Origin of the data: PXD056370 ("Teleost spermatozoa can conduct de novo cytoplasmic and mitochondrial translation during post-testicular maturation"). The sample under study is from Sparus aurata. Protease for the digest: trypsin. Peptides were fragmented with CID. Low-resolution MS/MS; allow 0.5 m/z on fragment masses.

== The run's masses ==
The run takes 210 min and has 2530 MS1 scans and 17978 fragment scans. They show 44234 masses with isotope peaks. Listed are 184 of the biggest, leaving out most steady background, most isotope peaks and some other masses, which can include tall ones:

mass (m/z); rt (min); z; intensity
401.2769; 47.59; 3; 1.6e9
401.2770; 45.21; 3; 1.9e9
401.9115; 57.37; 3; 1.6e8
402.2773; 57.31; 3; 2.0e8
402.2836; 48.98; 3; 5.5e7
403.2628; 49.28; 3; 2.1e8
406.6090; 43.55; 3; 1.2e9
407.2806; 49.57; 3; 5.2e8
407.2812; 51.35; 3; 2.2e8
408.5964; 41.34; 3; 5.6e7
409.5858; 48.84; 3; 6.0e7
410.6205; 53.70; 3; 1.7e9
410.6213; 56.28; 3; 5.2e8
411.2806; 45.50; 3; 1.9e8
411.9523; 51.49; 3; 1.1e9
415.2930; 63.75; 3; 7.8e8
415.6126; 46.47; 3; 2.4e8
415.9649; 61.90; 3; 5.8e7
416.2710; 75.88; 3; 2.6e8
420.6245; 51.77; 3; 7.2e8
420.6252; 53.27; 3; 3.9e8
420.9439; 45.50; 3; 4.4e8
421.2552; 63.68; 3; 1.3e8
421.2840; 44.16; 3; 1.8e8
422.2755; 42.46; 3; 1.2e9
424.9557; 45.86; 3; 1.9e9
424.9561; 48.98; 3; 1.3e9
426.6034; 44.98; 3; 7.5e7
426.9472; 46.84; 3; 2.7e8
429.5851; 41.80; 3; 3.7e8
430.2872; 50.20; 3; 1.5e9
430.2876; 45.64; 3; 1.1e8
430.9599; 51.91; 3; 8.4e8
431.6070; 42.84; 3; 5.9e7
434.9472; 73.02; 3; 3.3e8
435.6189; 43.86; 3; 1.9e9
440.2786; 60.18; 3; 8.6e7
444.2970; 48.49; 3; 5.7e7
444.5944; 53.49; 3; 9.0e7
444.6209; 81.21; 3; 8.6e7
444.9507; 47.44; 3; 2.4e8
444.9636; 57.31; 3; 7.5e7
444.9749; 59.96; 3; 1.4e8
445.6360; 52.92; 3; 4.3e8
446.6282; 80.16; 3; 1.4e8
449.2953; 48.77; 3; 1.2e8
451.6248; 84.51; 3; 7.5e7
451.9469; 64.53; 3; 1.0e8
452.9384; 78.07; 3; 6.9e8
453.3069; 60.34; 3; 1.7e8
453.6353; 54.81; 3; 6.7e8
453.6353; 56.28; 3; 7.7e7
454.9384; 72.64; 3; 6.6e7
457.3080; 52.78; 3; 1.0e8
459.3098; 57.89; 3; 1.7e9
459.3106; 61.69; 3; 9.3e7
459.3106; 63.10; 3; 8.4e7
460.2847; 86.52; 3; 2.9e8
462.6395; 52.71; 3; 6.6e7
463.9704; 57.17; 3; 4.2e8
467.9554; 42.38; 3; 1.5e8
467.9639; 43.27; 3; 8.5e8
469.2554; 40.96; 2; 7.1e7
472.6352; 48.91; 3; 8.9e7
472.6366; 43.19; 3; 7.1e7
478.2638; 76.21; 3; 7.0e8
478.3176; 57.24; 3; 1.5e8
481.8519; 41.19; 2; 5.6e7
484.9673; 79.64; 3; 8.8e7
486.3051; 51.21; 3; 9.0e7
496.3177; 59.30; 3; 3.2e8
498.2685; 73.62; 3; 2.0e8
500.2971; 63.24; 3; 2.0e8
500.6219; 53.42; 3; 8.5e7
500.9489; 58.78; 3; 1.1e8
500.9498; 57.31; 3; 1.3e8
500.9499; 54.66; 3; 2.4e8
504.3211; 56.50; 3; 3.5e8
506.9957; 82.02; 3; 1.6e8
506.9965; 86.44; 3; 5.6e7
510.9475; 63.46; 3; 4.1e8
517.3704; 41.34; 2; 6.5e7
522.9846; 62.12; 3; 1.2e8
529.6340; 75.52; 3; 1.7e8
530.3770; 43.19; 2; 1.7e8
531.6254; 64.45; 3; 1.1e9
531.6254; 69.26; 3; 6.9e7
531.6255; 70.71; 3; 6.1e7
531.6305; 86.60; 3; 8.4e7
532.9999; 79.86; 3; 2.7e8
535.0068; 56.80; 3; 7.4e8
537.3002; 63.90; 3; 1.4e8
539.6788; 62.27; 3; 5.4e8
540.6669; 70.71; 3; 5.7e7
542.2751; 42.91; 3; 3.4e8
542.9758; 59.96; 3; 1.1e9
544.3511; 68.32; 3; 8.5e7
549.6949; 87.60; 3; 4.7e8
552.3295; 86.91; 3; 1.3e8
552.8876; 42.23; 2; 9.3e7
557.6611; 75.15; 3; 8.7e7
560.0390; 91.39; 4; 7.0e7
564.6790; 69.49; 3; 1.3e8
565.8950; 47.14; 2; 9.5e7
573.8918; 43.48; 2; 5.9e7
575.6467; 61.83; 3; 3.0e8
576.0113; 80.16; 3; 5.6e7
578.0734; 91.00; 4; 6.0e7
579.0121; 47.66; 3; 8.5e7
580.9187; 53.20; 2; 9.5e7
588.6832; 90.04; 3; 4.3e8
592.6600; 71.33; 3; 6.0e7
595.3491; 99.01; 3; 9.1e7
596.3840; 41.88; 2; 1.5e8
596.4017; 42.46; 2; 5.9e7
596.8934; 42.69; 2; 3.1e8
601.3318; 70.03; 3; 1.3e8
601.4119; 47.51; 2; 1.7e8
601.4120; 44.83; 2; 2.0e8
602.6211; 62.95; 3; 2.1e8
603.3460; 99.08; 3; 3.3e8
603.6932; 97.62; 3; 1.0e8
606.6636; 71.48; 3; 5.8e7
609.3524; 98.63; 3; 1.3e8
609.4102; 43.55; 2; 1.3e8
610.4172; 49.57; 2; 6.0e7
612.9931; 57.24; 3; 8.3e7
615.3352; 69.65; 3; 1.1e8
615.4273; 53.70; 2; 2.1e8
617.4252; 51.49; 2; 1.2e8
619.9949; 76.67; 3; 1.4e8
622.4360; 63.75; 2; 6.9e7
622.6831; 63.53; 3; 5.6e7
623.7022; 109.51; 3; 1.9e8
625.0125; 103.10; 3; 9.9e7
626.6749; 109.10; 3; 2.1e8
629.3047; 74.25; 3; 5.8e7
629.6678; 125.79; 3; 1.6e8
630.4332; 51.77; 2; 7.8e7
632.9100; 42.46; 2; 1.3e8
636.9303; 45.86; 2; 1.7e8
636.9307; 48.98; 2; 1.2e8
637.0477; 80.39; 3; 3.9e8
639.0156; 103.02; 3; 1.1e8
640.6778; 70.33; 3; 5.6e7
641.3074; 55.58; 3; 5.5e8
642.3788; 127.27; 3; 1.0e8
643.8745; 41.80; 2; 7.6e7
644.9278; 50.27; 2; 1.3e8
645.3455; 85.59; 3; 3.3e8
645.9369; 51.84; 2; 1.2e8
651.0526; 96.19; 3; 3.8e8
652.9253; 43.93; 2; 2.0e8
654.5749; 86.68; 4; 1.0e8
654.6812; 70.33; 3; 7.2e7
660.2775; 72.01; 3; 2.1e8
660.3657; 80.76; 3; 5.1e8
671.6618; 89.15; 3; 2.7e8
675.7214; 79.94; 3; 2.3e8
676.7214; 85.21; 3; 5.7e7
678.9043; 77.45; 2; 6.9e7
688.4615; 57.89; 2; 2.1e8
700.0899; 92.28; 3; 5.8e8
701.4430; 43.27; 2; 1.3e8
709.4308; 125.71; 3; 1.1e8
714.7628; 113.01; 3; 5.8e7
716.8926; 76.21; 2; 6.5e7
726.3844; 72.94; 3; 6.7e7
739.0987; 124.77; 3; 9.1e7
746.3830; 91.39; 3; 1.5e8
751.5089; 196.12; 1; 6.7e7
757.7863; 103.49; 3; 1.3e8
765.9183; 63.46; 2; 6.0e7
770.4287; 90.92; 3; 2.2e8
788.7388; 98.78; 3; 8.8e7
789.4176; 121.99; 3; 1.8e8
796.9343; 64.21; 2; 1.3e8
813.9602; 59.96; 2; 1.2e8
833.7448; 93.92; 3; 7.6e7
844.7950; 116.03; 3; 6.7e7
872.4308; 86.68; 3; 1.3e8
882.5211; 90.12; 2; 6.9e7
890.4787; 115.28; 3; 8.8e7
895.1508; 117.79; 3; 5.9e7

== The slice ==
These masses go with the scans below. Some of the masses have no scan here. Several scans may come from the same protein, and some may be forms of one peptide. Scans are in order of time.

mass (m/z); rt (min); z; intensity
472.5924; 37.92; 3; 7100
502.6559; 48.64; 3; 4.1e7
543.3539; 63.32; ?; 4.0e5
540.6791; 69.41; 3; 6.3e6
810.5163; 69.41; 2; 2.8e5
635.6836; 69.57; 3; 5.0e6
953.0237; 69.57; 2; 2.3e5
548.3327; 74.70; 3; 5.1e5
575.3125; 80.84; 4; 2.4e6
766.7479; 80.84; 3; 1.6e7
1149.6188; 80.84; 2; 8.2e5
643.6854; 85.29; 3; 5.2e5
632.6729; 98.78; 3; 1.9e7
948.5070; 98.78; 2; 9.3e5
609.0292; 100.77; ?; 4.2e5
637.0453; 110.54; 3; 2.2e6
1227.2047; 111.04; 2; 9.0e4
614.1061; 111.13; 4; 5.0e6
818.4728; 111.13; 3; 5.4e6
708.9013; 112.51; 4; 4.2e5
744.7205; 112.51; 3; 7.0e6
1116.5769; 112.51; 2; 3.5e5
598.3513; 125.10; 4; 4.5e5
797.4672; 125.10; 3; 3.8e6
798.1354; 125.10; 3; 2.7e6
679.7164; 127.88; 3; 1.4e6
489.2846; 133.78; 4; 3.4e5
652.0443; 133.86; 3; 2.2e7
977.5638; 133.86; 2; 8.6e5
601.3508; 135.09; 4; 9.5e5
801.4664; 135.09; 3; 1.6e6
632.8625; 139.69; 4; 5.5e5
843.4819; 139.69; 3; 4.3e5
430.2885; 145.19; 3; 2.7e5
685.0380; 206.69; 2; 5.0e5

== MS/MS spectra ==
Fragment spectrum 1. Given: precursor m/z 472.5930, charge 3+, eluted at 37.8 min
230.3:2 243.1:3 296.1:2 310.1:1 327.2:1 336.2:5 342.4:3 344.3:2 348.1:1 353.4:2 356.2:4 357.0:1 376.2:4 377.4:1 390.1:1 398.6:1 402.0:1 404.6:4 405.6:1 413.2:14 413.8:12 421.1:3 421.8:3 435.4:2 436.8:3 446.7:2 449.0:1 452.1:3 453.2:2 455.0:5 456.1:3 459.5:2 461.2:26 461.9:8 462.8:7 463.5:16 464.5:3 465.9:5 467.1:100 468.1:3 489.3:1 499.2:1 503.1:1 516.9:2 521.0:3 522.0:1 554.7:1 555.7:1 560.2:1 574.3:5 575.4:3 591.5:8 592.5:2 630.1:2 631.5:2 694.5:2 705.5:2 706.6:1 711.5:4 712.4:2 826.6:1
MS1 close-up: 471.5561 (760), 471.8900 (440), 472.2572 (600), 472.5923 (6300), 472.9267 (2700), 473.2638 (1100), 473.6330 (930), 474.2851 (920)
Ranking:
- [TMT6plex]-ETNHNQSK[TMT6plex] - 80%
From: Calcium channel, voltage-dependent, L type, alpha 1D subunit, b (A0A671U1G1), if the peptide is right
Matched peaks:
m/z 467.1: prec-H2O+++
m/z 463.5: y2
m/z 413.2: b5++ or y5-H2O++
m/z 591.5: y3
m/z 574.3: b3
m/z 356.2: b4++
m/z 711.5: b4
m/z 421.8: y5++
m/z 464.5: y2 isotope
m/z 575.4: b3 isotope
m/z 705.5: y4
m/z 712.4: b4 isotope
m/z 592.5: y3 isotope
m/z 706.6: y4 isotope

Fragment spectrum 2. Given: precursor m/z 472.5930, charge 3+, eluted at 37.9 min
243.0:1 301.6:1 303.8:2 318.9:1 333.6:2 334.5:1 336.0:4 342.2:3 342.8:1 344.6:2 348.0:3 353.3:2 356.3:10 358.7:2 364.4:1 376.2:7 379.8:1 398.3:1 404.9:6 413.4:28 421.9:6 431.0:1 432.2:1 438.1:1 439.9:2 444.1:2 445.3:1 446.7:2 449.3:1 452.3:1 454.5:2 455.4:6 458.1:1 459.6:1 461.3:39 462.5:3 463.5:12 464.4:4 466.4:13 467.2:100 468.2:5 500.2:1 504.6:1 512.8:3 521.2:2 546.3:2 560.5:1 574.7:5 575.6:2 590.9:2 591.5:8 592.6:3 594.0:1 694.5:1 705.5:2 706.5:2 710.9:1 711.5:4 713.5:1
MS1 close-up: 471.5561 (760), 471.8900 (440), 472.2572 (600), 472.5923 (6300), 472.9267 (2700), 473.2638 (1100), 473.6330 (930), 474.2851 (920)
Ranking:
- [TMT6plex]-ETNHNQSK[TMT6plex] - 90%
From: Calcium channel, voltage-dependent, L type, alpha 1D subunit, b (A0A671U1G1)
Matched peaks:
m/z 413.4: b5++
m/z 463.5: y2
m/z 356.3: b4++
m/z 591.5: y3
m/z 421.9: y5++
m/z 464.4: y2 isotope
m/z 711.5: b4
m/z 592.6: y3 isotope
m/z 705.5: y4

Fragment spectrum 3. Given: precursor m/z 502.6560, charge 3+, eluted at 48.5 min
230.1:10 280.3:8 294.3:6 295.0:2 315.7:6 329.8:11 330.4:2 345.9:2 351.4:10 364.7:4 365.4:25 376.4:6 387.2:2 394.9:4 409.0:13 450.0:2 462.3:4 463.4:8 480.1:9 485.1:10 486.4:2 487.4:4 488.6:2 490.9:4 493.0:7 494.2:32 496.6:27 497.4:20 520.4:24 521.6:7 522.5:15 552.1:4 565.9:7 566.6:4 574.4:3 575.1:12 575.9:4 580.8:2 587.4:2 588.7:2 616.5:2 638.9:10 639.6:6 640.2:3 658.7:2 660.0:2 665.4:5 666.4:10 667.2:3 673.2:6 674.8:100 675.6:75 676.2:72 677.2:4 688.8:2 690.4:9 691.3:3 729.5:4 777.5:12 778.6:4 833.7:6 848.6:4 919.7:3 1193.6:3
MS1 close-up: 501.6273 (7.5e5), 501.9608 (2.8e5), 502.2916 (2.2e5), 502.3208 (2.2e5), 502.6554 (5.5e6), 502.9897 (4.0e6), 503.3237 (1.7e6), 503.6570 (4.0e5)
Ranking:
- [TMT6plex]-K[TMT6plex]AATSNVK[TMT6plex] - 55%
From: MDM2 binding protein (mtbp, A0A671TPT6), if the peptide is right
Matched peaks:
m/z 676.2: y4
m/z 496.6: prec-H2O+++
m/z 365.4: b3++
m/z 777.5: y5
m/z 329.8: b2++ or y4-H2O++
m/z 565.9: b7++
m/z 294.3: b1++
m/z 376.4: y1
m/z 677.2: y4 isotope
m/z 729.5: b3
m/z 848.6: y6
m/z 778.6: y5 isotope
m/z 919.7: y7
m/z 587.4: b1

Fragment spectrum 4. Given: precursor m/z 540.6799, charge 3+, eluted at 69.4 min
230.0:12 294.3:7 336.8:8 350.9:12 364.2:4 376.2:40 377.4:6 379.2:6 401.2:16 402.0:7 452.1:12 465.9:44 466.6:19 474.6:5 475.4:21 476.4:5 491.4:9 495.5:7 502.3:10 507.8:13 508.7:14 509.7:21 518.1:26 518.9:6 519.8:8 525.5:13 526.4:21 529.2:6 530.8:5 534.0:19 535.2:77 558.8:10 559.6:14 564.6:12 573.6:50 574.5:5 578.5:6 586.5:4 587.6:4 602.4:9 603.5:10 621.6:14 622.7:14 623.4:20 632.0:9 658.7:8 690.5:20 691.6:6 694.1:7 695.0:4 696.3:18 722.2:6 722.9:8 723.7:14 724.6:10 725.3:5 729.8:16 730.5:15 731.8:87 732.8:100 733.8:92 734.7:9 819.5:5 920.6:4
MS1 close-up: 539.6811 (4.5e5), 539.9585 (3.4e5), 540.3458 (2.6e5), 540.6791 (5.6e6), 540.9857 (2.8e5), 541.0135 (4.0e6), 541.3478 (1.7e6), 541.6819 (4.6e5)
Ranking:
- [TMT6plex]-K[TMT6plex]LTESQVK[TMT6plex] - 99%
From: Uncharacterized protein (A0A671X5B6)
Matched peaks:
m/z 573.6: b6++
m/z 465.9: b4++
m/z 376.2: y1
m/z 475.4: y2
m/z 509.7: b5++
m/z 690.5: y4
m/z 623.4: b7++
m/z 559.6: a1
m/z 350.9: b2++
m/z 564.6: b6-H2O++
m/z 603.5: y3
m/z 294.3: b1++
m/z 691.6: y4 isotope
m/z 377.4: y1 isotope
m/z 476.4: y2 isotope
m/z 819.5: y5
m/z 587.6: b1
m/z 586.5: y3-NH3
m/z 920.6: y6

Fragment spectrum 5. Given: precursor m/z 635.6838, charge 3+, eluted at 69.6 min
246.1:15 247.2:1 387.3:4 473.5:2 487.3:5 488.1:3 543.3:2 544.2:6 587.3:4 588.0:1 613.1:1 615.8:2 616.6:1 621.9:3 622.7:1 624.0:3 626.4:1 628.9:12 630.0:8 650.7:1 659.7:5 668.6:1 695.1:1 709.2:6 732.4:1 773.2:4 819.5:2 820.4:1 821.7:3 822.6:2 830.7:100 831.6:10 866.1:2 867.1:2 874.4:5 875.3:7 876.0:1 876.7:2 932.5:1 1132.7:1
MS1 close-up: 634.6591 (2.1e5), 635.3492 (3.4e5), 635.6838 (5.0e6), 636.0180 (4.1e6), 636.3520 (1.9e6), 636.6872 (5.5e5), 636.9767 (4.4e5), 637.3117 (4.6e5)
Ranking:
- [TMT6plex]-K[TMT6plex]GEAELSSGVQDAR - 99%
From: ADP-ribosylation factor-like 9 (arl9, A0A671UW07)
Matched peaks:
m/z 830.7: b12++
m/z 246.1: y2
m/z 709.2: b10++
m/z 487.3: b5++
m/z 387.3: b3++
m/z 621.9: b8-H2O++
m/z 819.5: y8
m/z 866.1: b13++
m/z 820.4: y8 isotope

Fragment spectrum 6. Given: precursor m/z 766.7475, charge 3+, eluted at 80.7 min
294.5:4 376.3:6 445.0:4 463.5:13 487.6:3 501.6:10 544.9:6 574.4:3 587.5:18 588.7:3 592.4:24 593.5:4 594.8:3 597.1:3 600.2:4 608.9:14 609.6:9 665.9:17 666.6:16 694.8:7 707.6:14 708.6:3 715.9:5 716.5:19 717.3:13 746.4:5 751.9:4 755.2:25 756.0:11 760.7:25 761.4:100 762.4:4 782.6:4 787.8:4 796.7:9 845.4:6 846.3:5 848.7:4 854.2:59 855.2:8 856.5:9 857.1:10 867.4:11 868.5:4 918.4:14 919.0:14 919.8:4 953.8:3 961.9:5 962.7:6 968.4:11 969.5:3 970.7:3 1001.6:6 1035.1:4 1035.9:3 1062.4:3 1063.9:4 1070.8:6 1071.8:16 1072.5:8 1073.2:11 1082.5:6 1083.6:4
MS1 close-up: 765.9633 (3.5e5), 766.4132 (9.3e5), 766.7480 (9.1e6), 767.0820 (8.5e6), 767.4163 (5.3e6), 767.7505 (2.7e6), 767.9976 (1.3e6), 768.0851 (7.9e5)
Ranking:
- [TMT6plex]-K[TMT6plex]PFGLSQNTC[Carbamidomethyl]DESK[TMT6plex] - 99%
From: Speriolin-like protein (LOC115567659, A0A671UZT0)
Matched peaks:
m/z 854.2: b11++
m/z 592.4: y3
m/z 716.5: b9++
m/z 587.5: b1
m/z 665.9: b8++
m/z 1071.8: b6-NH3
m/z 918.4: b12++
m/z 608.9: b7++
m/z 707.6: y4 or b9-H2O++
m/z 463.5: y2
m/z 867.4: y5
m/z 968.4: y6
m/z 501.6: b5++
m/z 796.7: b10++
m/z 856.5: y13++
m/z 1070.8: b6-H2O
m/z 376.3: y1
m/z 1082.5: y7
m/z 868.5: y5 isotope
m/z 1083.6: y7 isotope
m/z 593.5: y3 isotope
m/z 969.5: y6 isotope
m/z 588.7: b1 isotope

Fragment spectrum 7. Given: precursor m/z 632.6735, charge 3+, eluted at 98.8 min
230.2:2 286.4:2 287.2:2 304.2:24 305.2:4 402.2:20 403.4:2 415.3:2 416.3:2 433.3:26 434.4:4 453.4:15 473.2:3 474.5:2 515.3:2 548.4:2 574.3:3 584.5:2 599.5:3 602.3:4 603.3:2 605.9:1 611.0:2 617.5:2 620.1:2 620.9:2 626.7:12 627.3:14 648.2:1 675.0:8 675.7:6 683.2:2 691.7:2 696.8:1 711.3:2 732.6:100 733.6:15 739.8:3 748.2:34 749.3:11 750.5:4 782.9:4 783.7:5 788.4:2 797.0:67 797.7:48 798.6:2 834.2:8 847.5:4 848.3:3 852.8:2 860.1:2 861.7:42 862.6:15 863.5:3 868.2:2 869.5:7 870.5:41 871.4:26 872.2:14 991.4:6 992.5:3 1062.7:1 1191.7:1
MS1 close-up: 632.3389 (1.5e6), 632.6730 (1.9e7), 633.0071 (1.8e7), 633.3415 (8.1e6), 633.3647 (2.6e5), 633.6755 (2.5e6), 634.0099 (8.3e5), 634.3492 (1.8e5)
Ranking:
- [TMT6plex]-GDLSFLEK[TMT6plex]DEER - 99%
From: Outer dynein arm-docking complex subunit 4 (ODAD4, A0A671XMQ9)
Matched peaks:
m/z 732.6: b9++
m/z 797.0: b10++
m/z 861.7: b11++
m/z 748.2: y10++
m/z 433.3: y3
m/z 304.2: y2
m/z 402.2: b2
m/z 453.4: y5++
m/z 626.7: prec-H2O+++
m/z 675.0: b8++
m/z 991.4: b7
m/z 434.4: y3 isotope
m/z 602.3: b4
m/z 992.5: b7 isotope
m/z 415.3: y3-H2O
m/z 515.3: b3
m/z 548.4: y4
m/z 287.2: b1
m/z 603.3: b4 isotope

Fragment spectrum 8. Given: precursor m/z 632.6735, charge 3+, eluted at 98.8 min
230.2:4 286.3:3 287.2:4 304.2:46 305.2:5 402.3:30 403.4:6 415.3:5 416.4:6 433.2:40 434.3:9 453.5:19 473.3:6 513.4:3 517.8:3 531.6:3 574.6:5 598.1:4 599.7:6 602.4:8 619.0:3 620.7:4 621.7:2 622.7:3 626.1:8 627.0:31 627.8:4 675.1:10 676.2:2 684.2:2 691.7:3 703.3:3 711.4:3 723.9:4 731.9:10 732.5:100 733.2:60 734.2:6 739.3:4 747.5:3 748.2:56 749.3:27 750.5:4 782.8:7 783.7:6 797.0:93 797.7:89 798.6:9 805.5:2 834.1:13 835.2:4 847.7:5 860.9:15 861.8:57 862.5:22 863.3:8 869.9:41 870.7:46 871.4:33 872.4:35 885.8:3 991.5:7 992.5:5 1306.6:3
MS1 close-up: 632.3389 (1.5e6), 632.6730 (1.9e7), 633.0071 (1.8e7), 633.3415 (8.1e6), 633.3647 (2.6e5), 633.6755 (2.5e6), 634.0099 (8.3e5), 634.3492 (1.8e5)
The same precursor as scan 7 and at about the same time. Recurring here: scan 7's b8++, b9++, b10++, b11++, y2, y3, y5++ and y10++.
Ranking:
- [TMT6plex]-GDLSFLEK[TMT6plex]DEER - 99%
From: Outer dynein arm-docking complex subunit 4 (ODAD4, A0A671XMQ9)
Matched peaks:
m/z 732.5: b9++
m/z 797.0: b10++
m/z 861.8: b11++
m/z 748.2: y10++
m/z 304.2: y2
m/z 433.2: y3
m/z 627.0: prec-H2O+++
m/z 402.3: b2
m/z 453.5: y5++
m/z 675.1: b8++
m/z 434.3: y3 isotope
m/z 602.4: b4
m/z 991.5: b7
m/z 403.4: b2 isotope
m/z 992.5: b7 isotope
m/z 574.6: y7++
m/z 287.2: b1
m/z 517.8: y6++
m/z 286.3: y2-H2O
m/z 805.5: y11++

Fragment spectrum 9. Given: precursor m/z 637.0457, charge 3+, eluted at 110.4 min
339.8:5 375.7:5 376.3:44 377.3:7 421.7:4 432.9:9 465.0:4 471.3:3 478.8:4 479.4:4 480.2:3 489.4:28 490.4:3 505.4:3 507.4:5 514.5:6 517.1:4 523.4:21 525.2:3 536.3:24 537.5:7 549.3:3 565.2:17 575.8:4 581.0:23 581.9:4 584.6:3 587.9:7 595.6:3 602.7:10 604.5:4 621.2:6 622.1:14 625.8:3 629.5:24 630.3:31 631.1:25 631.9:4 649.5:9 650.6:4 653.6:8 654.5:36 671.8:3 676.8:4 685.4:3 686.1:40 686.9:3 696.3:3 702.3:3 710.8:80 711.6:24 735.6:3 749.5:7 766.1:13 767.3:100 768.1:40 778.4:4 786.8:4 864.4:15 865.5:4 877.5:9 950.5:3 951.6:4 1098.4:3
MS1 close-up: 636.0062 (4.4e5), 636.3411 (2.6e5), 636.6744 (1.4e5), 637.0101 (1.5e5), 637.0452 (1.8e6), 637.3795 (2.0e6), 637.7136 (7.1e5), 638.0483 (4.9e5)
Ranking:
- [TMT6plex]-HASPIEPAQFLLK[TMT6plex] - 99%
From: Outer dynein arm-docking complex subunit 4 (ODAD4, A0A671XMQ9)
Matched peaks:
m/z 767.3: b12++
m/z 710.8: b11++
m/z 376.3: y1
m/z 654.5: b10++
m/z 489.4: y2
m/z 581.0: b9++
m/z 523.4: y7++
m/z 864.4: b6
m/z 602.7: y3
m/z 432.9: b6++
m/z 877.5: y5
m/z 377.3: y1 isotope
m/z 587.9: y8++
m/z 749.5: y4
m/z 865.5: b6 isotope
m/z 490.4: y2 isotope
m/z 471.3: y2-H2O
m/z 525.2: b3

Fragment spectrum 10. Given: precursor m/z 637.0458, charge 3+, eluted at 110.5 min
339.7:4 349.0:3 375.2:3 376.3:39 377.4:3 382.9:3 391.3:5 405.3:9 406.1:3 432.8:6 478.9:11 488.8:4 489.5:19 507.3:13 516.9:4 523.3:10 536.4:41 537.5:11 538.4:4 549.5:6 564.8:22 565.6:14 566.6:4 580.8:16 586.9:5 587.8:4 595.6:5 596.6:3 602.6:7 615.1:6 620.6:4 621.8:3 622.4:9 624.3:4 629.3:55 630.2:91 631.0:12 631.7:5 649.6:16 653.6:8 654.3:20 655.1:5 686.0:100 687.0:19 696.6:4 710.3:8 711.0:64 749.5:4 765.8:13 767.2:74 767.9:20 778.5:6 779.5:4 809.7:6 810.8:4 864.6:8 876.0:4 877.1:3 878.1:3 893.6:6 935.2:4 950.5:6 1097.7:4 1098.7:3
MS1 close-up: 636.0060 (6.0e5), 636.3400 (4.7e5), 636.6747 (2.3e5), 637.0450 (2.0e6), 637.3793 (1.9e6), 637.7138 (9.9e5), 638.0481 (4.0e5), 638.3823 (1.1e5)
The same precursor as scan 9 and at about the same time. Recurring here: scan 9's b10++, b11++, b12++, y1, y2, y3, y4 and y7++.
Ranking:
- [TMT6plex]-HASPIEPAQFLLK[TMT6plex] - 99%
From: Outer dynein arm-docking complex subunit 4 (ODAD4, A0A671XMQ9)
Matched peaks:
m/z 767.2: b12++
m/z 711.0: b11++
m/z 376.3: y1
m/z 654.3: b10++
m/z 489.5: y2
m/z 580.8: b9++
m/z 507.3: b3-H2O
m/z 523.3: y7++
m/z 622.4: b4
m/z 864.6: b6
m/z 602.6: y3
m/z 432.8: b6++
m/z 749.5: y4
m/z 516.9: b8++
m/z 377.4: y1 isotope

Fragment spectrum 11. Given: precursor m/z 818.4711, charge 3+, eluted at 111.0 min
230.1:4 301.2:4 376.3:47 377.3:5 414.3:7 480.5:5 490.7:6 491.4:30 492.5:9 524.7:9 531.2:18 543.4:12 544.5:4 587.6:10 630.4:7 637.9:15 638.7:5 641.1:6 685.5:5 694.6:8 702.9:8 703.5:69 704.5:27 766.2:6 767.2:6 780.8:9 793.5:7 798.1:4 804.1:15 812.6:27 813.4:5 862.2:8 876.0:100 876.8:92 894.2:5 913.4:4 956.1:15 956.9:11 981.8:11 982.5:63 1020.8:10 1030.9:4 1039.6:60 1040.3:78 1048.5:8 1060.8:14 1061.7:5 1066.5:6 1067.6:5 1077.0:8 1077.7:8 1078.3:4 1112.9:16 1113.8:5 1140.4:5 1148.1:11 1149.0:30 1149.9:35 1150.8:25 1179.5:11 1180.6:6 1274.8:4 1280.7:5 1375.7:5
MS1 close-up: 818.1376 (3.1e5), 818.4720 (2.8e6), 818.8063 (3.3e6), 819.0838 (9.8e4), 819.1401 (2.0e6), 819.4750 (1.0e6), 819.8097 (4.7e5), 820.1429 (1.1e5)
Ranking:
- [TMT6plex]-AIESYTTALTLK[TMT6plex]PDDK[TMT6plex] - 99%
From: Outer dynein arm-docking complex subunit 4 (ODAD4, A0A671XMQ9)
Matched peaks:
m/z 876.0: b12++
m/z 703.5: y4
m/z 982.5: b14++
m/z 1039.6: b15++
m/z 376.3: y1
m/z 491.4: y2
m/z 812.6: prec-H2O+++
m/z 704.5: y4 isotope
m/z 531.2: y5++
m/z 956.1: y13++
m/z 637.9: y7++ or y13+++
m/z 1060.8: y5
m/z 543.4: b3
m/z 1020.8: y14++
m/z 587.6: y6++
m/z 780.8: y10++
m/z 492.5: y2 isotope
m/z 694.6: y8++
m/z 1077.0: y15++
m/z 793.5: b5
m/z 630.4: b4
m/z 414.3: b2
m/z 1066.5: b8
m/z 641.1: b10++
m/z 1061.7: y5 isotope
m/z 1280.7: b10
m/z 377.3: y1 isotope
m/z 1067.6: b8 isotope
m/z 1274.8: y7
m/z 544.5: b3 isotope
m/z 301.2: b1

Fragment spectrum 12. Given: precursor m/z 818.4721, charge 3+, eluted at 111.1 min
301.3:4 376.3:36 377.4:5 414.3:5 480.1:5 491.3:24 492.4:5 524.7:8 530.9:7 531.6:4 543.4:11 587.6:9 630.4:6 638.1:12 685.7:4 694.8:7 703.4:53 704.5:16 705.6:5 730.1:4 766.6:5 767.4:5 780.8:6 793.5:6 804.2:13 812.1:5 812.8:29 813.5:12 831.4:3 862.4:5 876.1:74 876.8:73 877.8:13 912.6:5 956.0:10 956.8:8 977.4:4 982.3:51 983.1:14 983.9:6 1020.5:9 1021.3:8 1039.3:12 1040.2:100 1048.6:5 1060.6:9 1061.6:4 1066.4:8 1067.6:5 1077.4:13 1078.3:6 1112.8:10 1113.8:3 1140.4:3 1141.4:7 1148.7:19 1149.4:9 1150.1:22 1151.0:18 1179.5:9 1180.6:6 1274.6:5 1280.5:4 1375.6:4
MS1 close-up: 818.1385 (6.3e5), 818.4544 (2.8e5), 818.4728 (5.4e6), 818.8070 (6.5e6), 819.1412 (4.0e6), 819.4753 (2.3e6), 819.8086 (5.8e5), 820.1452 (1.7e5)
The same precursor as scan 11 and at about the same time. The peaks in common include scan 11's y2, y4, y5, y5++, y6++, y13++, y14++ and y15++.
Ranking:
- [TMT6plex]-AIESYTTALTLK[TMT6plex]PDDK[TMT6plex] - 99%
From: Outer dynein arm-docking complex subunit 4 (ODAD4, A0A671XMQ9)
Matched peaks:
m/z 876.1: b12++
m/z 703.4: y4
m/z 982.3: b14++
m/z 376.3: y1
m/z 812.8: prec-H2O+++
m/z 491.3: y2
m/z 704.5: y4 isotope
m/z 1077.4: y15++
m/z 638.1: y7++ or y13+++
m/z 543.4: b3
m/z 956.0: y13++
m/z 1060.6: y5
m/z 1179.5: b9
m/z 587.6: y6++
m/z 1020.5: y14++
m/z 524.7: b8-H2O++
m/z 530.9: y5++
m/z 630.4: b4
m/z 793.5: b5
m/z 1180.6: b9 isotope
m/z 492.4: y2 isotope
m/z 377.4: y1 isotope
m/z 414.3: b2
m/z 1048.6: b8-H2O
m/z 912.6: y12++
m/z 301.3: b1
m/z 1061.6: y5 isotope
m/z 730.1: y9++

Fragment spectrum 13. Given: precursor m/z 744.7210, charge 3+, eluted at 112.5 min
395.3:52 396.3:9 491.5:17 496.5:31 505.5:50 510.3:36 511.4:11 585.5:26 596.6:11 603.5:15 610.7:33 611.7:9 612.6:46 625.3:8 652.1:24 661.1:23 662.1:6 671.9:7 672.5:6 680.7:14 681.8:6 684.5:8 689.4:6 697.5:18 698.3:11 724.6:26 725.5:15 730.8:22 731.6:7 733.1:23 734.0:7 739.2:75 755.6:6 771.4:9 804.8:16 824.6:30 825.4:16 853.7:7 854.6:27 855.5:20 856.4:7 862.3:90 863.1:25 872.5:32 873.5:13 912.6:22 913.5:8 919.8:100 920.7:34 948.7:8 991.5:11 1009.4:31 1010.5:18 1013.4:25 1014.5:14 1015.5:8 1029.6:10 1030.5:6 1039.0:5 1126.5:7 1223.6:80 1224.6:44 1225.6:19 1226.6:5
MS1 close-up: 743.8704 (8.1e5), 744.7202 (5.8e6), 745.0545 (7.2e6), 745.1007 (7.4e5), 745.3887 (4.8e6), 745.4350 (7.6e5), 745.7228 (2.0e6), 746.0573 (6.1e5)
Ranking:
- [TMT6plex]-IIEVSTHPLTGMVDDGYR - 99%
From: Speriolin-like protein (LOC115567659, A0A671UZT0)
Matched peaks:
m/z 919.8: b15++
m/z 862.3: b14++
m/z 1223.6: y11
m/z 739.2: prec-H2O+++
m/z 395.3: y3
m/z 505.5: b7++
m/z 612.6: y11++
m/z 1224.6: y11 isotope
m/z 510.3: y4
m/z 610.7: b9++
m/z 872.5: b6
m/z 1009.4: b7
m/z 824.6: y15++
m/z 854.6: b6-H2O
m/z 585.5: b3
m/z 1013.4: y9
m/z 652.1: b10-H2O++
m/z 661.1: b10++
m/z 912.6: y8
m/z 1010.5: b7 isotope
m/z 804.8: b13++
m/z 603.5: y11-H2O++
m/z 680.7: y12++ or b11-H2O++
m/z 1014.5: y9 isotope
m/z 873.5: b6 isotope
m/z 511.4: y4 isotope
m/z 1029.6: b17++
m/z 396.3: y3 isotope
m/z 771.4: b5
m/z 684.5: b4
m/z 625.3: y5
m/z 913.5: y8 isotope
m/z 671.9: y12-H2O++
m/z 731.6: y13++
m/z 1126.5: y10
m/z 689.4: b11++

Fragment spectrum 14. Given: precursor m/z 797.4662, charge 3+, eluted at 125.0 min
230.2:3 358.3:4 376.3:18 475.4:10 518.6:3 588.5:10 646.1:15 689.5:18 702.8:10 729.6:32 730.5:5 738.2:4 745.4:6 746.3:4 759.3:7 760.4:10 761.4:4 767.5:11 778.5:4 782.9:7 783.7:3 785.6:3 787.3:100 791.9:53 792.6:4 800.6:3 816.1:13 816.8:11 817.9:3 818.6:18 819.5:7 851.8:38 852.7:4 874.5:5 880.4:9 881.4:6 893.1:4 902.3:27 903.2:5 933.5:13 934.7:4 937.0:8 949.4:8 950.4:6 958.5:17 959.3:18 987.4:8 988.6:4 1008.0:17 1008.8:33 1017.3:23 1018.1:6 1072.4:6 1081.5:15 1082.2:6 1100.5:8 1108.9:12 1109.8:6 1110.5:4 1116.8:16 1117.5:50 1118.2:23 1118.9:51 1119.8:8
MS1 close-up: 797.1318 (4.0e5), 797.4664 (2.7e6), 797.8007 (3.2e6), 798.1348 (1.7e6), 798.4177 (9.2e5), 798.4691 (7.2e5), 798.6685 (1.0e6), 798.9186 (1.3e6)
Ranking:
- [TMT6plex]-QC[Carbamidomethyl]LENLLK[TMT6plex]DETLVK[TMT6plex] - 99%
From: Outer dynein arm-docking complex subunit 4 (ODAD4, A0A671XMQ9)
Matched peaks:
m/z 787.3: b9++
m/z 791.9: prec-H2O+++
m/z 851.8: b10++
m/z 729.6: b8++
m/z 902.3: b11++
m/z 1017.3: y13++
m/z 376.3: y1
m/z 689.5: y4
m/z 818.6: y5
m/z 1008.0: b13++ or y13-H2O++
m/z 958.5: b12++
m/z 646.1: y7++
m/z 933.5: y6
m/z 816.1: y10++
m/z 702.8: y8++
m/z 475.4: y2
m/z 760.4: b4
m/z 588.5: y3
m/z 880.4: y11++
m/z 987.4: b6
m/z 1100.5: b7
m/z 819.5: y5 isotope
m/z 759.3: y9++
m/z 874.5: b5
m/z 988.6: b6 isotope
m/z 934.7: y6 isotope
m/z 761.4: b4 isotope
m/z 800.6: y5-H2O

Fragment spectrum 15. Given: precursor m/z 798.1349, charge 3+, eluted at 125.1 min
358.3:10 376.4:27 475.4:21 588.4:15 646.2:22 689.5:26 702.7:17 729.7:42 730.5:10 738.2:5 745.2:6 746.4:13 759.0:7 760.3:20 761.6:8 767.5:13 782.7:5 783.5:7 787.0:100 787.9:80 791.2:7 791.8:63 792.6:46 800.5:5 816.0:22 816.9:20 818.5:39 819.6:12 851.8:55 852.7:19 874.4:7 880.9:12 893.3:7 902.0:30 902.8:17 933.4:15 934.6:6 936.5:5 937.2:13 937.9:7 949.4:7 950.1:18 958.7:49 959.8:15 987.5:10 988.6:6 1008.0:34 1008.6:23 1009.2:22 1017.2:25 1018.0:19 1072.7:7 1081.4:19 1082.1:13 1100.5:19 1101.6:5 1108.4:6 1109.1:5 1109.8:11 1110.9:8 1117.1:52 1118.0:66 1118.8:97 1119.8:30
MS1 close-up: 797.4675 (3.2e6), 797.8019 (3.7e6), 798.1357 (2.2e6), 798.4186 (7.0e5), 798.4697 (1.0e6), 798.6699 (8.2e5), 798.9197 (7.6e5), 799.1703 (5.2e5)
Ranking:
- [TMT6plex]-QC[Carbamidomethyl]LENLLK[TMT6plex]DETLVK[TMT6plex] picked at isotope +2 - 99%
From: Outer dynein arm-docking complex subunit 4 (ODAD4, A0A671XMQ9)
Matched peaks:
m/z 787.0: b9++
m/z 791.8: prec-H2O+++
m/z 851.8: b10++
m/z 958.7: b12++
m/z 729.7: b8++
m/z 818.5: y5
m/z 1008.0: b13++
m/z 902.0: b11++
m/z 376.4: y1
m/z 689.5: y4
m/z 1017.2: y13++
m/z 816.0: y10++
m/z 646.2: y7++
m/z 475.4: y2
m/z 760.3: b4
m/z 1100.5: b7
m/z 702.7: y8++
m/z 588.4: y3
m/z 937.2: y12++
m/z 880.9: y11++
m/z 819.6: y5 isotope
m/z 987.5: b6
m/z 358.3: b1 or y1-H2O
m/z 759.0: y9++
m/z 874.4: b5
m/z 988.6: b6 isotope
m/z 800.5: y5-H2O
m/z 1101.6: b7 isotope

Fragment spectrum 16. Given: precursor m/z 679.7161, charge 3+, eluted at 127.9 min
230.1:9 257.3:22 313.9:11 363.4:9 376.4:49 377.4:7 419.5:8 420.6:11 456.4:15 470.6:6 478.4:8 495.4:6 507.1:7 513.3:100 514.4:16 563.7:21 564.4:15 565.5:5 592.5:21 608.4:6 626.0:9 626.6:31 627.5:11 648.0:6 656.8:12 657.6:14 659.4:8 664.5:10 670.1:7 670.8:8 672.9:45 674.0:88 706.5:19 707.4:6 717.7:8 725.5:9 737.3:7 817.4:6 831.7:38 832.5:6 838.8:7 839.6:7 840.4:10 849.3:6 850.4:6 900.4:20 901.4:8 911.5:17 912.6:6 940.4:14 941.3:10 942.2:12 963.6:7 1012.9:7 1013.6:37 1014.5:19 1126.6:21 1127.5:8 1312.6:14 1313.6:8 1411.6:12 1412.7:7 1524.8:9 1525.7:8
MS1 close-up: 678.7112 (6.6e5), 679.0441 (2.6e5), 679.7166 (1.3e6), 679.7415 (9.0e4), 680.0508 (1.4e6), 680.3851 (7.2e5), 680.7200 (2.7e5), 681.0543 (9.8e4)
Ranking:
- [TMT6plex]-QHTLISSTGEQIHK[TMT6plex] - 75%
From: Dynein, axonemal, heavy polypeptide 9 like (dnah9l, A0A671Z136), if the peptide is right
Matched peaks:
m/z 513.3: y2
m/z 674.0: prec-H2O+++
m/z 376.4: y1
m/z 831.7: b13++
m/z 626.6: y3
m/z 257.3: y2++
m/z 706.5: b11++
m/z 514.4: y2 isotope
m/z 940.4: y6
m/z 1411.6: b11
m/z 627.5: y3 isotope
m/z 313.9: y3++
m/z 840.4: y13++
m/z 941.3: y6 isotope
m/z 1524.8: b12
m/z 1525.7: b12 isotope
m/z 1412.7: b11 isotope
m/z 377.4: y1 isotope

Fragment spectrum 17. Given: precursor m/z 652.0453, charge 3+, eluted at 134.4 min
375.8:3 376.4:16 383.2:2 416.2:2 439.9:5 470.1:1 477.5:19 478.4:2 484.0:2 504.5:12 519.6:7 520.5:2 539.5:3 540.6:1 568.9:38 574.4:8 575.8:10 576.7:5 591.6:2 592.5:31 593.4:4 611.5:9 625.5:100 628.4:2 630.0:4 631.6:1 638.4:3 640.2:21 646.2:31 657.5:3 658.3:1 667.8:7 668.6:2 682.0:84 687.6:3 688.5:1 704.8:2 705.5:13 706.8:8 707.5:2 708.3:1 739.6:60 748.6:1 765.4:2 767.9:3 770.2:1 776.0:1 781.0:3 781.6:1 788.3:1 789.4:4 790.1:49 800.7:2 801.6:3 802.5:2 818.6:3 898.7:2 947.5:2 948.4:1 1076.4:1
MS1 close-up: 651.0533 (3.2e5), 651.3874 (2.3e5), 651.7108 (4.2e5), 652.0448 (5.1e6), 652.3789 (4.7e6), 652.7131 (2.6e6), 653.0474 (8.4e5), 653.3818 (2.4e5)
Ranking:
- [TMT6plex]-ADVIHLEELLDTK[TMT6plex] - 99%
From: Axonemal dynein light intermediate polypeptide 1 (DNALI1, A0A671WG23)
Matched peaks:
m/z 625.5: b9++
m/z 682.0: b10++
m/z 739.6: b11++
m/z 790.1: b12++
m/z 568.9: b8++
m/z 592.5: y3
m/z 646.2: prec-H2O+++
m/z 477.5: y2
m/z 376.4: y1
m/z 705.5: y4
m/z 504.5: b7++
m/z 611.5: b4-NH3
m/z 574.4: y3-H2O
m/z 439.9: b6++
m/z 593.4: y3 isotope
m/z 818.6: y5
m/z 687.6: y4-H2O
m/z 781.0: b12-H2O++
m/z 801.6: y5-NH3
m/z 478.4: y2 isotope
m/z 802.5: y5-NH3 isotope
m/z 688.5: y4-H2O isotope

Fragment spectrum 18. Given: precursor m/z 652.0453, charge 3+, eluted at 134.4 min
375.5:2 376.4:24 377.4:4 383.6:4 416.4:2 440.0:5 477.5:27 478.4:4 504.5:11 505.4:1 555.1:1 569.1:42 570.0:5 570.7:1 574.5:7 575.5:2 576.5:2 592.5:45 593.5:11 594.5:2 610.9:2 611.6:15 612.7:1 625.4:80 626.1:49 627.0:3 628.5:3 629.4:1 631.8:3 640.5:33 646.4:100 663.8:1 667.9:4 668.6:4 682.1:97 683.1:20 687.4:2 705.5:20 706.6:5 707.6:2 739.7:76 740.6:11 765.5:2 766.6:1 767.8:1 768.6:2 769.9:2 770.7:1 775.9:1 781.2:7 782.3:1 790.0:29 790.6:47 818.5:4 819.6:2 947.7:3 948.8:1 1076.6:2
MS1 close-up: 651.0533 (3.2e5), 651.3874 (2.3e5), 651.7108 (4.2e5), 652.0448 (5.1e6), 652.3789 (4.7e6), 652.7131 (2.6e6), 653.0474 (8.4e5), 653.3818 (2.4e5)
The same precursor as scan 17 and at about the same time. Shared peaks include that scan's b9++, b10++, b11++, b12++, y1, y2, y3 and y4.
Ranking:
- [TMT6plex]-ADVIHLEELLDTK[TMT6plex] - 99%
From: Axonemal dynein light intermediate polypeptide 1 (DNALI1, A0A671WG23)
Matched peaks:
m/z 646.4: prec-H2O+++
m/z 682.1: b10++
m/z 625.4: b9++
m/z 739.7: b11++
m/z 592.5: y3
m/z 569.1: b8++
m/z 790.0: b12++
m/z 477.5: y2
m/z 376.4: y1
m/z 705.5: y4
m/z 504.5: b7++
m/z 593.5: y3 isotope
m/z 574.5: y3-H2O
m/z 781.2: b12-H2O++
m/z 706.6: y4 isotope
m/z 440.0: b6++
m/z 377.4: y1 isotope
m/z 478.4: y2 isotope
m/z 628.5: b4
m/z 947.7: y6
m/z 575.5: y3-H2O isotope
m/z 765.5: b5
m/z 1076.6: y7
m/z 766.6: b5 isotope
m/z 948.8: y6 isotope
m/z 629.4: b4 isotope

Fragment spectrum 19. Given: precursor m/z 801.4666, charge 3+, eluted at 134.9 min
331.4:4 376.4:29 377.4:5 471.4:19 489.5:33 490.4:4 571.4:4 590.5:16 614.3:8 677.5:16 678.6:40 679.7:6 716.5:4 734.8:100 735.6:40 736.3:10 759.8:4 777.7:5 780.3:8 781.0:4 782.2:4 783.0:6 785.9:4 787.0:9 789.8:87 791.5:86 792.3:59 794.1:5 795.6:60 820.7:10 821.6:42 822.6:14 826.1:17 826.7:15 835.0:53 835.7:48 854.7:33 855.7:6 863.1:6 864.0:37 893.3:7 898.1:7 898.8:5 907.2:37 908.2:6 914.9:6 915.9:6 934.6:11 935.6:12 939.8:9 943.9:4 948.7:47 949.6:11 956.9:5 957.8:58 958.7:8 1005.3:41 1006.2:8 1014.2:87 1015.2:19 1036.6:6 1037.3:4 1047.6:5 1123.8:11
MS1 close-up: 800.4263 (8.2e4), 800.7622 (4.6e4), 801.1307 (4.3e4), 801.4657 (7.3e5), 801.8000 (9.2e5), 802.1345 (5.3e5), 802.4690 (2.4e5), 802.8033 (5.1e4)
Ranking:
- [TMT6plex]-TPIREDTLAELLSGSTLK[TMT6plex] - 99%
From: m7GpppX diphosphatase (DCPS, A0A671Y491)
Matched peaks:
m/z 734.8: y5 or b11++
m/z 1014.2: b17++
m/z 791.5: b12++
m/z 795.6: prec-H2O+++
m/z 957.8: b16++
m/z 835.0: b13++
m/z 948.7: b16-H2O++
m/z 821.6: y6
m/z 1005.3: b17-H2O++
m/z 678.6: b10++
m/z 864.0: b14++
m/z 907.2: b15++
m/z 854.7: b14-H2O++
m/z 489.5: y2
m/z 376.4: y1
m/z 471.4: y2-H2O or b6++
m/z 826.1: b13-H2O++
m/z 590.5: y3
m/z 677.5: y4
m/z 822.6: y6 isotope
m/z 934.6: y7
m/z 1047.6: y8
m/z 377.4: y1 isotope
m/z 490.4: y2 isotope
m/z 716.5: y5-H2O
m/z 331.4: b1

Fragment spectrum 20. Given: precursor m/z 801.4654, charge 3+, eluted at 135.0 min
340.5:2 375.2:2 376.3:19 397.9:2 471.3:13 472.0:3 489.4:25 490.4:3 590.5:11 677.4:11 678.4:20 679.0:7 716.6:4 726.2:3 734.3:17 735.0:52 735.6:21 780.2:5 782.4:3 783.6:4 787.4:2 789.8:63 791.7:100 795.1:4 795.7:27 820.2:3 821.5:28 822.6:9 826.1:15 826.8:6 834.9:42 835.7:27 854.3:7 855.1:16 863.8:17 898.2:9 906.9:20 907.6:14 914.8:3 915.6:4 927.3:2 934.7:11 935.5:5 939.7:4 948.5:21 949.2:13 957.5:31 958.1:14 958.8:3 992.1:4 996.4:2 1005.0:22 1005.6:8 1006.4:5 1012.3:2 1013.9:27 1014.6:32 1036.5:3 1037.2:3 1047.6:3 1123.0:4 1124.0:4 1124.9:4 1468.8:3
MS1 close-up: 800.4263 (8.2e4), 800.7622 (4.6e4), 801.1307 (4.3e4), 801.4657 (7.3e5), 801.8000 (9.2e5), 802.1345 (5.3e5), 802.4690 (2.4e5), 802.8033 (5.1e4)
Same precursor as scan 19 and at about the same time. Shared peaks include scan 19's b17++, y1, y2, y3, y4, y6, y7 and y8.
Ranking:
- [TMT6plex]-TPIREDTLAELLSGSTLK[TMT6plex] - 99%
From: m7GpppX diphosphatase (DCPS, A0A671Y491)
Matched peaks:
m/z 791.7: b12++
m/z 735.0: b11++
m/z 834.9: b13++
m/z 957.5: b16++
m/z 821.5: y6
m/z 1013.9: b17++
m/z 795.7: prec-H2O+++
m/z 489.4: y2
m/z 948.5: b16-H2O++
m/z 678.4: b10++
m/z 906.9: b15++
m/z 376.3: y1
m/z 863.8: b14++
m/z 734.3: y5
m/z 826.1: b13-H2O++
m/z 471.3: b6++ or y2-H2O
m/z 677.4: y4
m/z 590.5: y3
m/z 934.7: y7
m/z 898.2: b15-H2O++
m/z 822.6: y6 isotope
m/z 935.5: y7 isotope
m/z 716.6: y5-H2O
m/z 1036.5: y17++
m/z 1468.8: b11
m/z 1047.6: y8
m/z 490.4: y2 isotope
m/z 782.4: b12-H2O++

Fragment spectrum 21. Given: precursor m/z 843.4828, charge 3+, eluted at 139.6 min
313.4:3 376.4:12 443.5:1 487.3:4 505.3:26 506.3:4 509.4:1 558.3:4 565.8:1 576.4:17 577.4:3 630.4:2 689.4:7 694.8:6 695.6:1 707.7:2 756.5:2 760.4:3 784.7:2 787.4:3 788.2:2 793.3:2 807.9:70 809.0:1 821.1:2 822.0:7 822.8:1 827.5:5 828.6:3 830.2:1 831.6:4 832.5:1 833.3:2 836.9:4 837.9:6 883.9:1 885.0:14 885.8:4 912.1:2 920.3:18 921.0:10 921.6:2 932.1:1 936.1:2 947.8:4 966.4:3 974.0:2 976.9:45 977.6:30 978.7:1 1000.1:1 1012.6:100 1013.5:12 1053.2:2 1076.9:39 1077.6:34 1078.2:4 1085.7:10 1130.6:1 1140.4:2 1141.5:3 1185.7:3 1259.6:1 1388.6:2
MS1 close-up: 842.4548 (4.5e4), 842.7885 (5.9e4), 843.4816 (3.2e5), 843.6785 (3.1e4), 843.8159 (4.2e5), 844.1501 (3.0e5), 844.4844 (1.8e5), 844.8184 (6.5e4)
Ranking:
- [TMT6plex]-HPDEPVLLEEPVIAALAEK[TMT6plex] - 99%
From: alcohol dehydrogenase (NADP(+)) (AKR1A1, A0A671UXD9)
Matched peaks:
m/z 1012.6: b17++
m/z 976.9: b16++
m/z 1076.9: b18++
m/z 505.3: y2
m/z 920.3: b15++
m/z 576.4: y3
m/z 885.0: b14++
m/z 376.4: y1
m/z 689.4: y4
m/z 694.8: b10++
m/z 558.3: y3-H2O
m/z 831.6: y6
m/z 506.3: y2 isotope
m/z 487.3: y2-H2O
m/z 577.4: y3 isotope
m/z 787.4: b5-H2O
m/z 760.4: y5
m/z 793.3: b12++
m/z 832.5: y6 isotope

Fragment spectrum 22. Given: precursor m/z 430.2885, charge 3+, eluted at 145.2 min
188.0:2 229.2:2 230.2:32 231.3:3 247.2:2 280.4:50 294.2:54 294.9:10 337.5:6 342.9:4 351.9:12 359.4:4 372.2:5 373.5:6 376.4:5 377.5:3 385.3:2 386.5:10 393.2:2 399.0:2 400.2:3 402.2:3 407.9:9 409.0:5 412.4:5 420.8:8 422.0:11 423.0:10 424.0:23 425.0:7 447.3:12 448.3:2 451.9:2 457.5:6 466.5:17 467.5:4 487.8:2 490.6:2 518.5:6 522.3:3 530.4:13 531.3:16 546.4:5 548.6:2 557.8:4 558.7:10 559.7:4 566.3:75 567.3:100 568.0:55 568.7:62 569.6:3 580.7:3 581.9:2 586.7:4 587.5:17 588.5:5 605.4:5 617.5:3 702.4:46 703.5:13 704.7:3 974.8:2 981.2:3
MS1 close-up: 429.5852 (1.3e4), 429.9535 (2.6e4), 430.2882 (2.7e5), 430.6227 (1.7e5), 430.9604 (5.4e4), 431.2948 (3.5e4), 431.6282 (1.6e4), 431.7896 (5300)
Ranking: unassigned

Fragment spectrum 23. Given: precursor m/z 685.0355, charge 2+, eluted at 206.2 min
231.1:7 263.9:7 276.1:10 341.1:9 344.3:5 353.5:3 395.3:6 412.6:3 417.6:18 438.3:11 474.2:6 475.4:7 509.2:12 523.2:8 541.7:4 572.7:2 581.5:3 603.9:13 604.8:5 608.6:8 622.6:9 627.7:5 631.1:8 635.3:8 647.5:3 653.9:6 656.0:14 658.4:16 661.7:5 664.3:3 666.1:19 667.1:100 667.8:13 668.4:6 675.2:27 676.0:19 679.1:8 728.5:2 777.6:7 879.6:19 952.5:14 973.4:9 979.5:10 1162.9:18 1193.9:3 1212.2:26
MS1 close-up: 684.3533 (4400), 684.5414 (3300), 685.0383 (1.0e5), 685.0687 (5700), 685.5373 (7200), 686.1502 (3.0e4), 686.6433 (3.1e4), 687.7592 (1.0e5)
Ranking: none found

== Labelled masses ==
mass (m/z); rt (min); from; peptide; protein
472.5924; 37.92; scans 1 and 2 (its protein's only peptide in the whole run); [TMT6plex]-ETNHNQSK[TMT6plex]; Calcium channel, voltage-dependent, L type, alpha 1D subunit, b (A0A671U1G1) (rests on one peptide)
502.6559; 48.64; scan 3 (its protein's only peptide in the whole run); [TMT6plex]-K[TMT6plex]AATSNVK[TMT6plex] (uncertain); mtbp, if the peptide is right (rests on one peptide)
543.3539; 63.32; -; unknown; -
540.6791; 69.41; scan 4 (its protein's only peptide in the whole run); [TMT6plex]-K[TMT6plex]LTESQVK[TMT6plex]; Uncharacterized protein (A0A671X5B6) (rests on one peptide)
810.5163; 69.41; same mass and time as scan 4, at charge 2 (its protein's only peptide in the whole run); [TMT6plex]-K[TMT6plex]LTESQVK[TMT6plex]; Uncharacterized protein (A0A671X5B6) (rests on one peptide)
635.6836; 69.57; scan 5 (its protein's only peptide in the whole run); [TMT6plex]-K[TMT6plex]GEAELSSGVQDAR; arl9 (rests on one peptide)
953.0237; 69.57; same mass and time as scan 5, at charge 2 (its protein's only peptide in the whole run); [TMT6plex]-K[TMT6plex]GEAELSSGVQDAR; arl9 (rests on one peptide)
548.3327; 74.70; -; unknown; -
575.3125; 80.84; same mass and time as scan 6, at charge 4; [TMT6plex]-K[TMT6plex]PFGLSQNTC[Carbamidomethyl]DESK[TMT6plex]; Speriolin-like protein (A0A671UZT0)
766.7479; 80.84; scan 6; [TMT6plex]-K[TMT6plex]PFGLSQNTC[Carbamidomethyl]DESK[TMT6plex]; Speriolin-like protein (A0A671UZT0)
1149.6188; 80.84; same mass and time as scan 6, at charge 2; [TMT6plex]-K[TMT6plex]PFGLSQNTC[Carbamidomethyl]DESK[TMT6plex]; Speriolin-like protein (A0A671UZT0)
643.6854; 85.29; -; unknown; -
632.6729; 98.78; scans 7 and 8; [TMT6plex]-GDLSFLEK[TMT6plex]DEER; ODAD4
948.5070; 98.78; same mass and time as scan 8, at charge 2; [TMT6plex]-GDLSFLEK[TMT6plex]DEER; ODAD4
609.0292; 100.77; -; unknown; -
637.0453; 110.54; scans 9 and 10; [TMT6plex]-HASPIEPAQFLLK[TMT6plex]; ODAD4
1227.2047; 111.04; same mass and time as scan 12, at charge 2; [TMT6plex]-AIESYTTALTLK[TMT6plex]PDDK[TMT6plex]; ODAD4
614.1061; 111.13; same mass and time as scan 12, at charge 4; [TMT6plex]-AIESYTTALTLK[TMT6plex]PDDK[TMT6plex]; ODAD4
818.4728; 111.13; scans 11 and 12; [TMT6plex]-AIESYTTALTLK[TMT6plex]PDDK[TMT6plex]; ODAD4
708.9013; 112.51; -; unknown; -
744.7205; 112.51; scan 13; [TMT6plex]-IIEVSTHPLTGMVDDGYR; Speriolin-like protein (A0A671UZT0)
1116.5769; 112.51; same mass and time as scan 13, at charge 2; [TMT6plex]-IIEVSTHPLTGMVDDGYR; Speriolin-like protein (A0A671UZT0)
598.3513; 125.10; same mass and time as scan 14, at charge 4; [TMT6plex]-QC[Carbamidomethyl]LENLLK[TMT6plex]DETLVK[TMT6plex]; ODAD4
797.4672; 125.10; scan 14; [TMT6plex]-QC[Carbamidomethyl]LENLLK[TMT6plex]DETLVK[TMT6plex]; ODAD4
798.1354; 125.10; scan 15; [TMT6plex]-QC[Carbamidomethyl]LENLLK[TMT6plex]DETLVK[TMT6plex] picked at isotope +2; ODAD4
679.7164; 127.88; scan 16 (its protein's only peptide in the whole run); [TMT6plex]-QHTLISSTGEQIHK[TMT6plex] (uncertain); dnah9l, if the peptide is right (rests on one peptide)
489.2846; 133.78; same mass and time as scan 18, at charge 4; [TMT6plex]-ADVIHLEELLDTK[TMT6plex]; DNALI1
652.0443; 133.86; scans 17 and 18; [TMT6plex]-ADVIHLEELLDTK[TMT6plex]; DNALI1
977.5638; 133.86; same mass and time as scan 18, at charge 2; [TMT6plex]-ADVIHLEELLDTK[TMT6plex]; DNALI1
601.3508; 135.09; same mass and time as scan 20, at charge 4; [TMT6plex]-TPIREDTLAELLSGSTLK[TMT6plex]; DCPS
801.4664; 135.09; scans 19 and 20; [TMT6plex]-TPIREDTLAELLSGSTLK[TMT6plex]; DCPS
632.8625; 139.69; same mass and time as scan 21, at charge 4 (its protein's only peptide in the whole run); [TMT6plex]-HPDEPVLLEEPVIAALAEK[TMT6plex]; AKR1A1 (rests on one peptide)
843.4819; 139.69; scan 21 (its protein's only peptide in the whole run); [TMT6plex]-HPDEPVLLEEPVIAALAEK[TMT6plex]; AKR1A1 (rests on one peptide)
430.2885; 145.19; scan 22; unknown; -
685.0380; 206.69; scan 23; unknown; -

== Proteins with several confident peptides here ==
- Scans 6 and 13: 2 peptides of Speriolin-like protein (LOC115567659, A0A671UZT0). These scans cover residues 61-74 and 161-178 of its 273 residues.
- Scans 7, 8, 9, 10, 11, 12, 14 and 15: 4 peptides of Outer dynein arm-docking complex subunit 4 (ODAD4, A0A671XMQ9). These scans cover residues 36-51, 152-163, 189-202 and 254-266 of its 372 residues.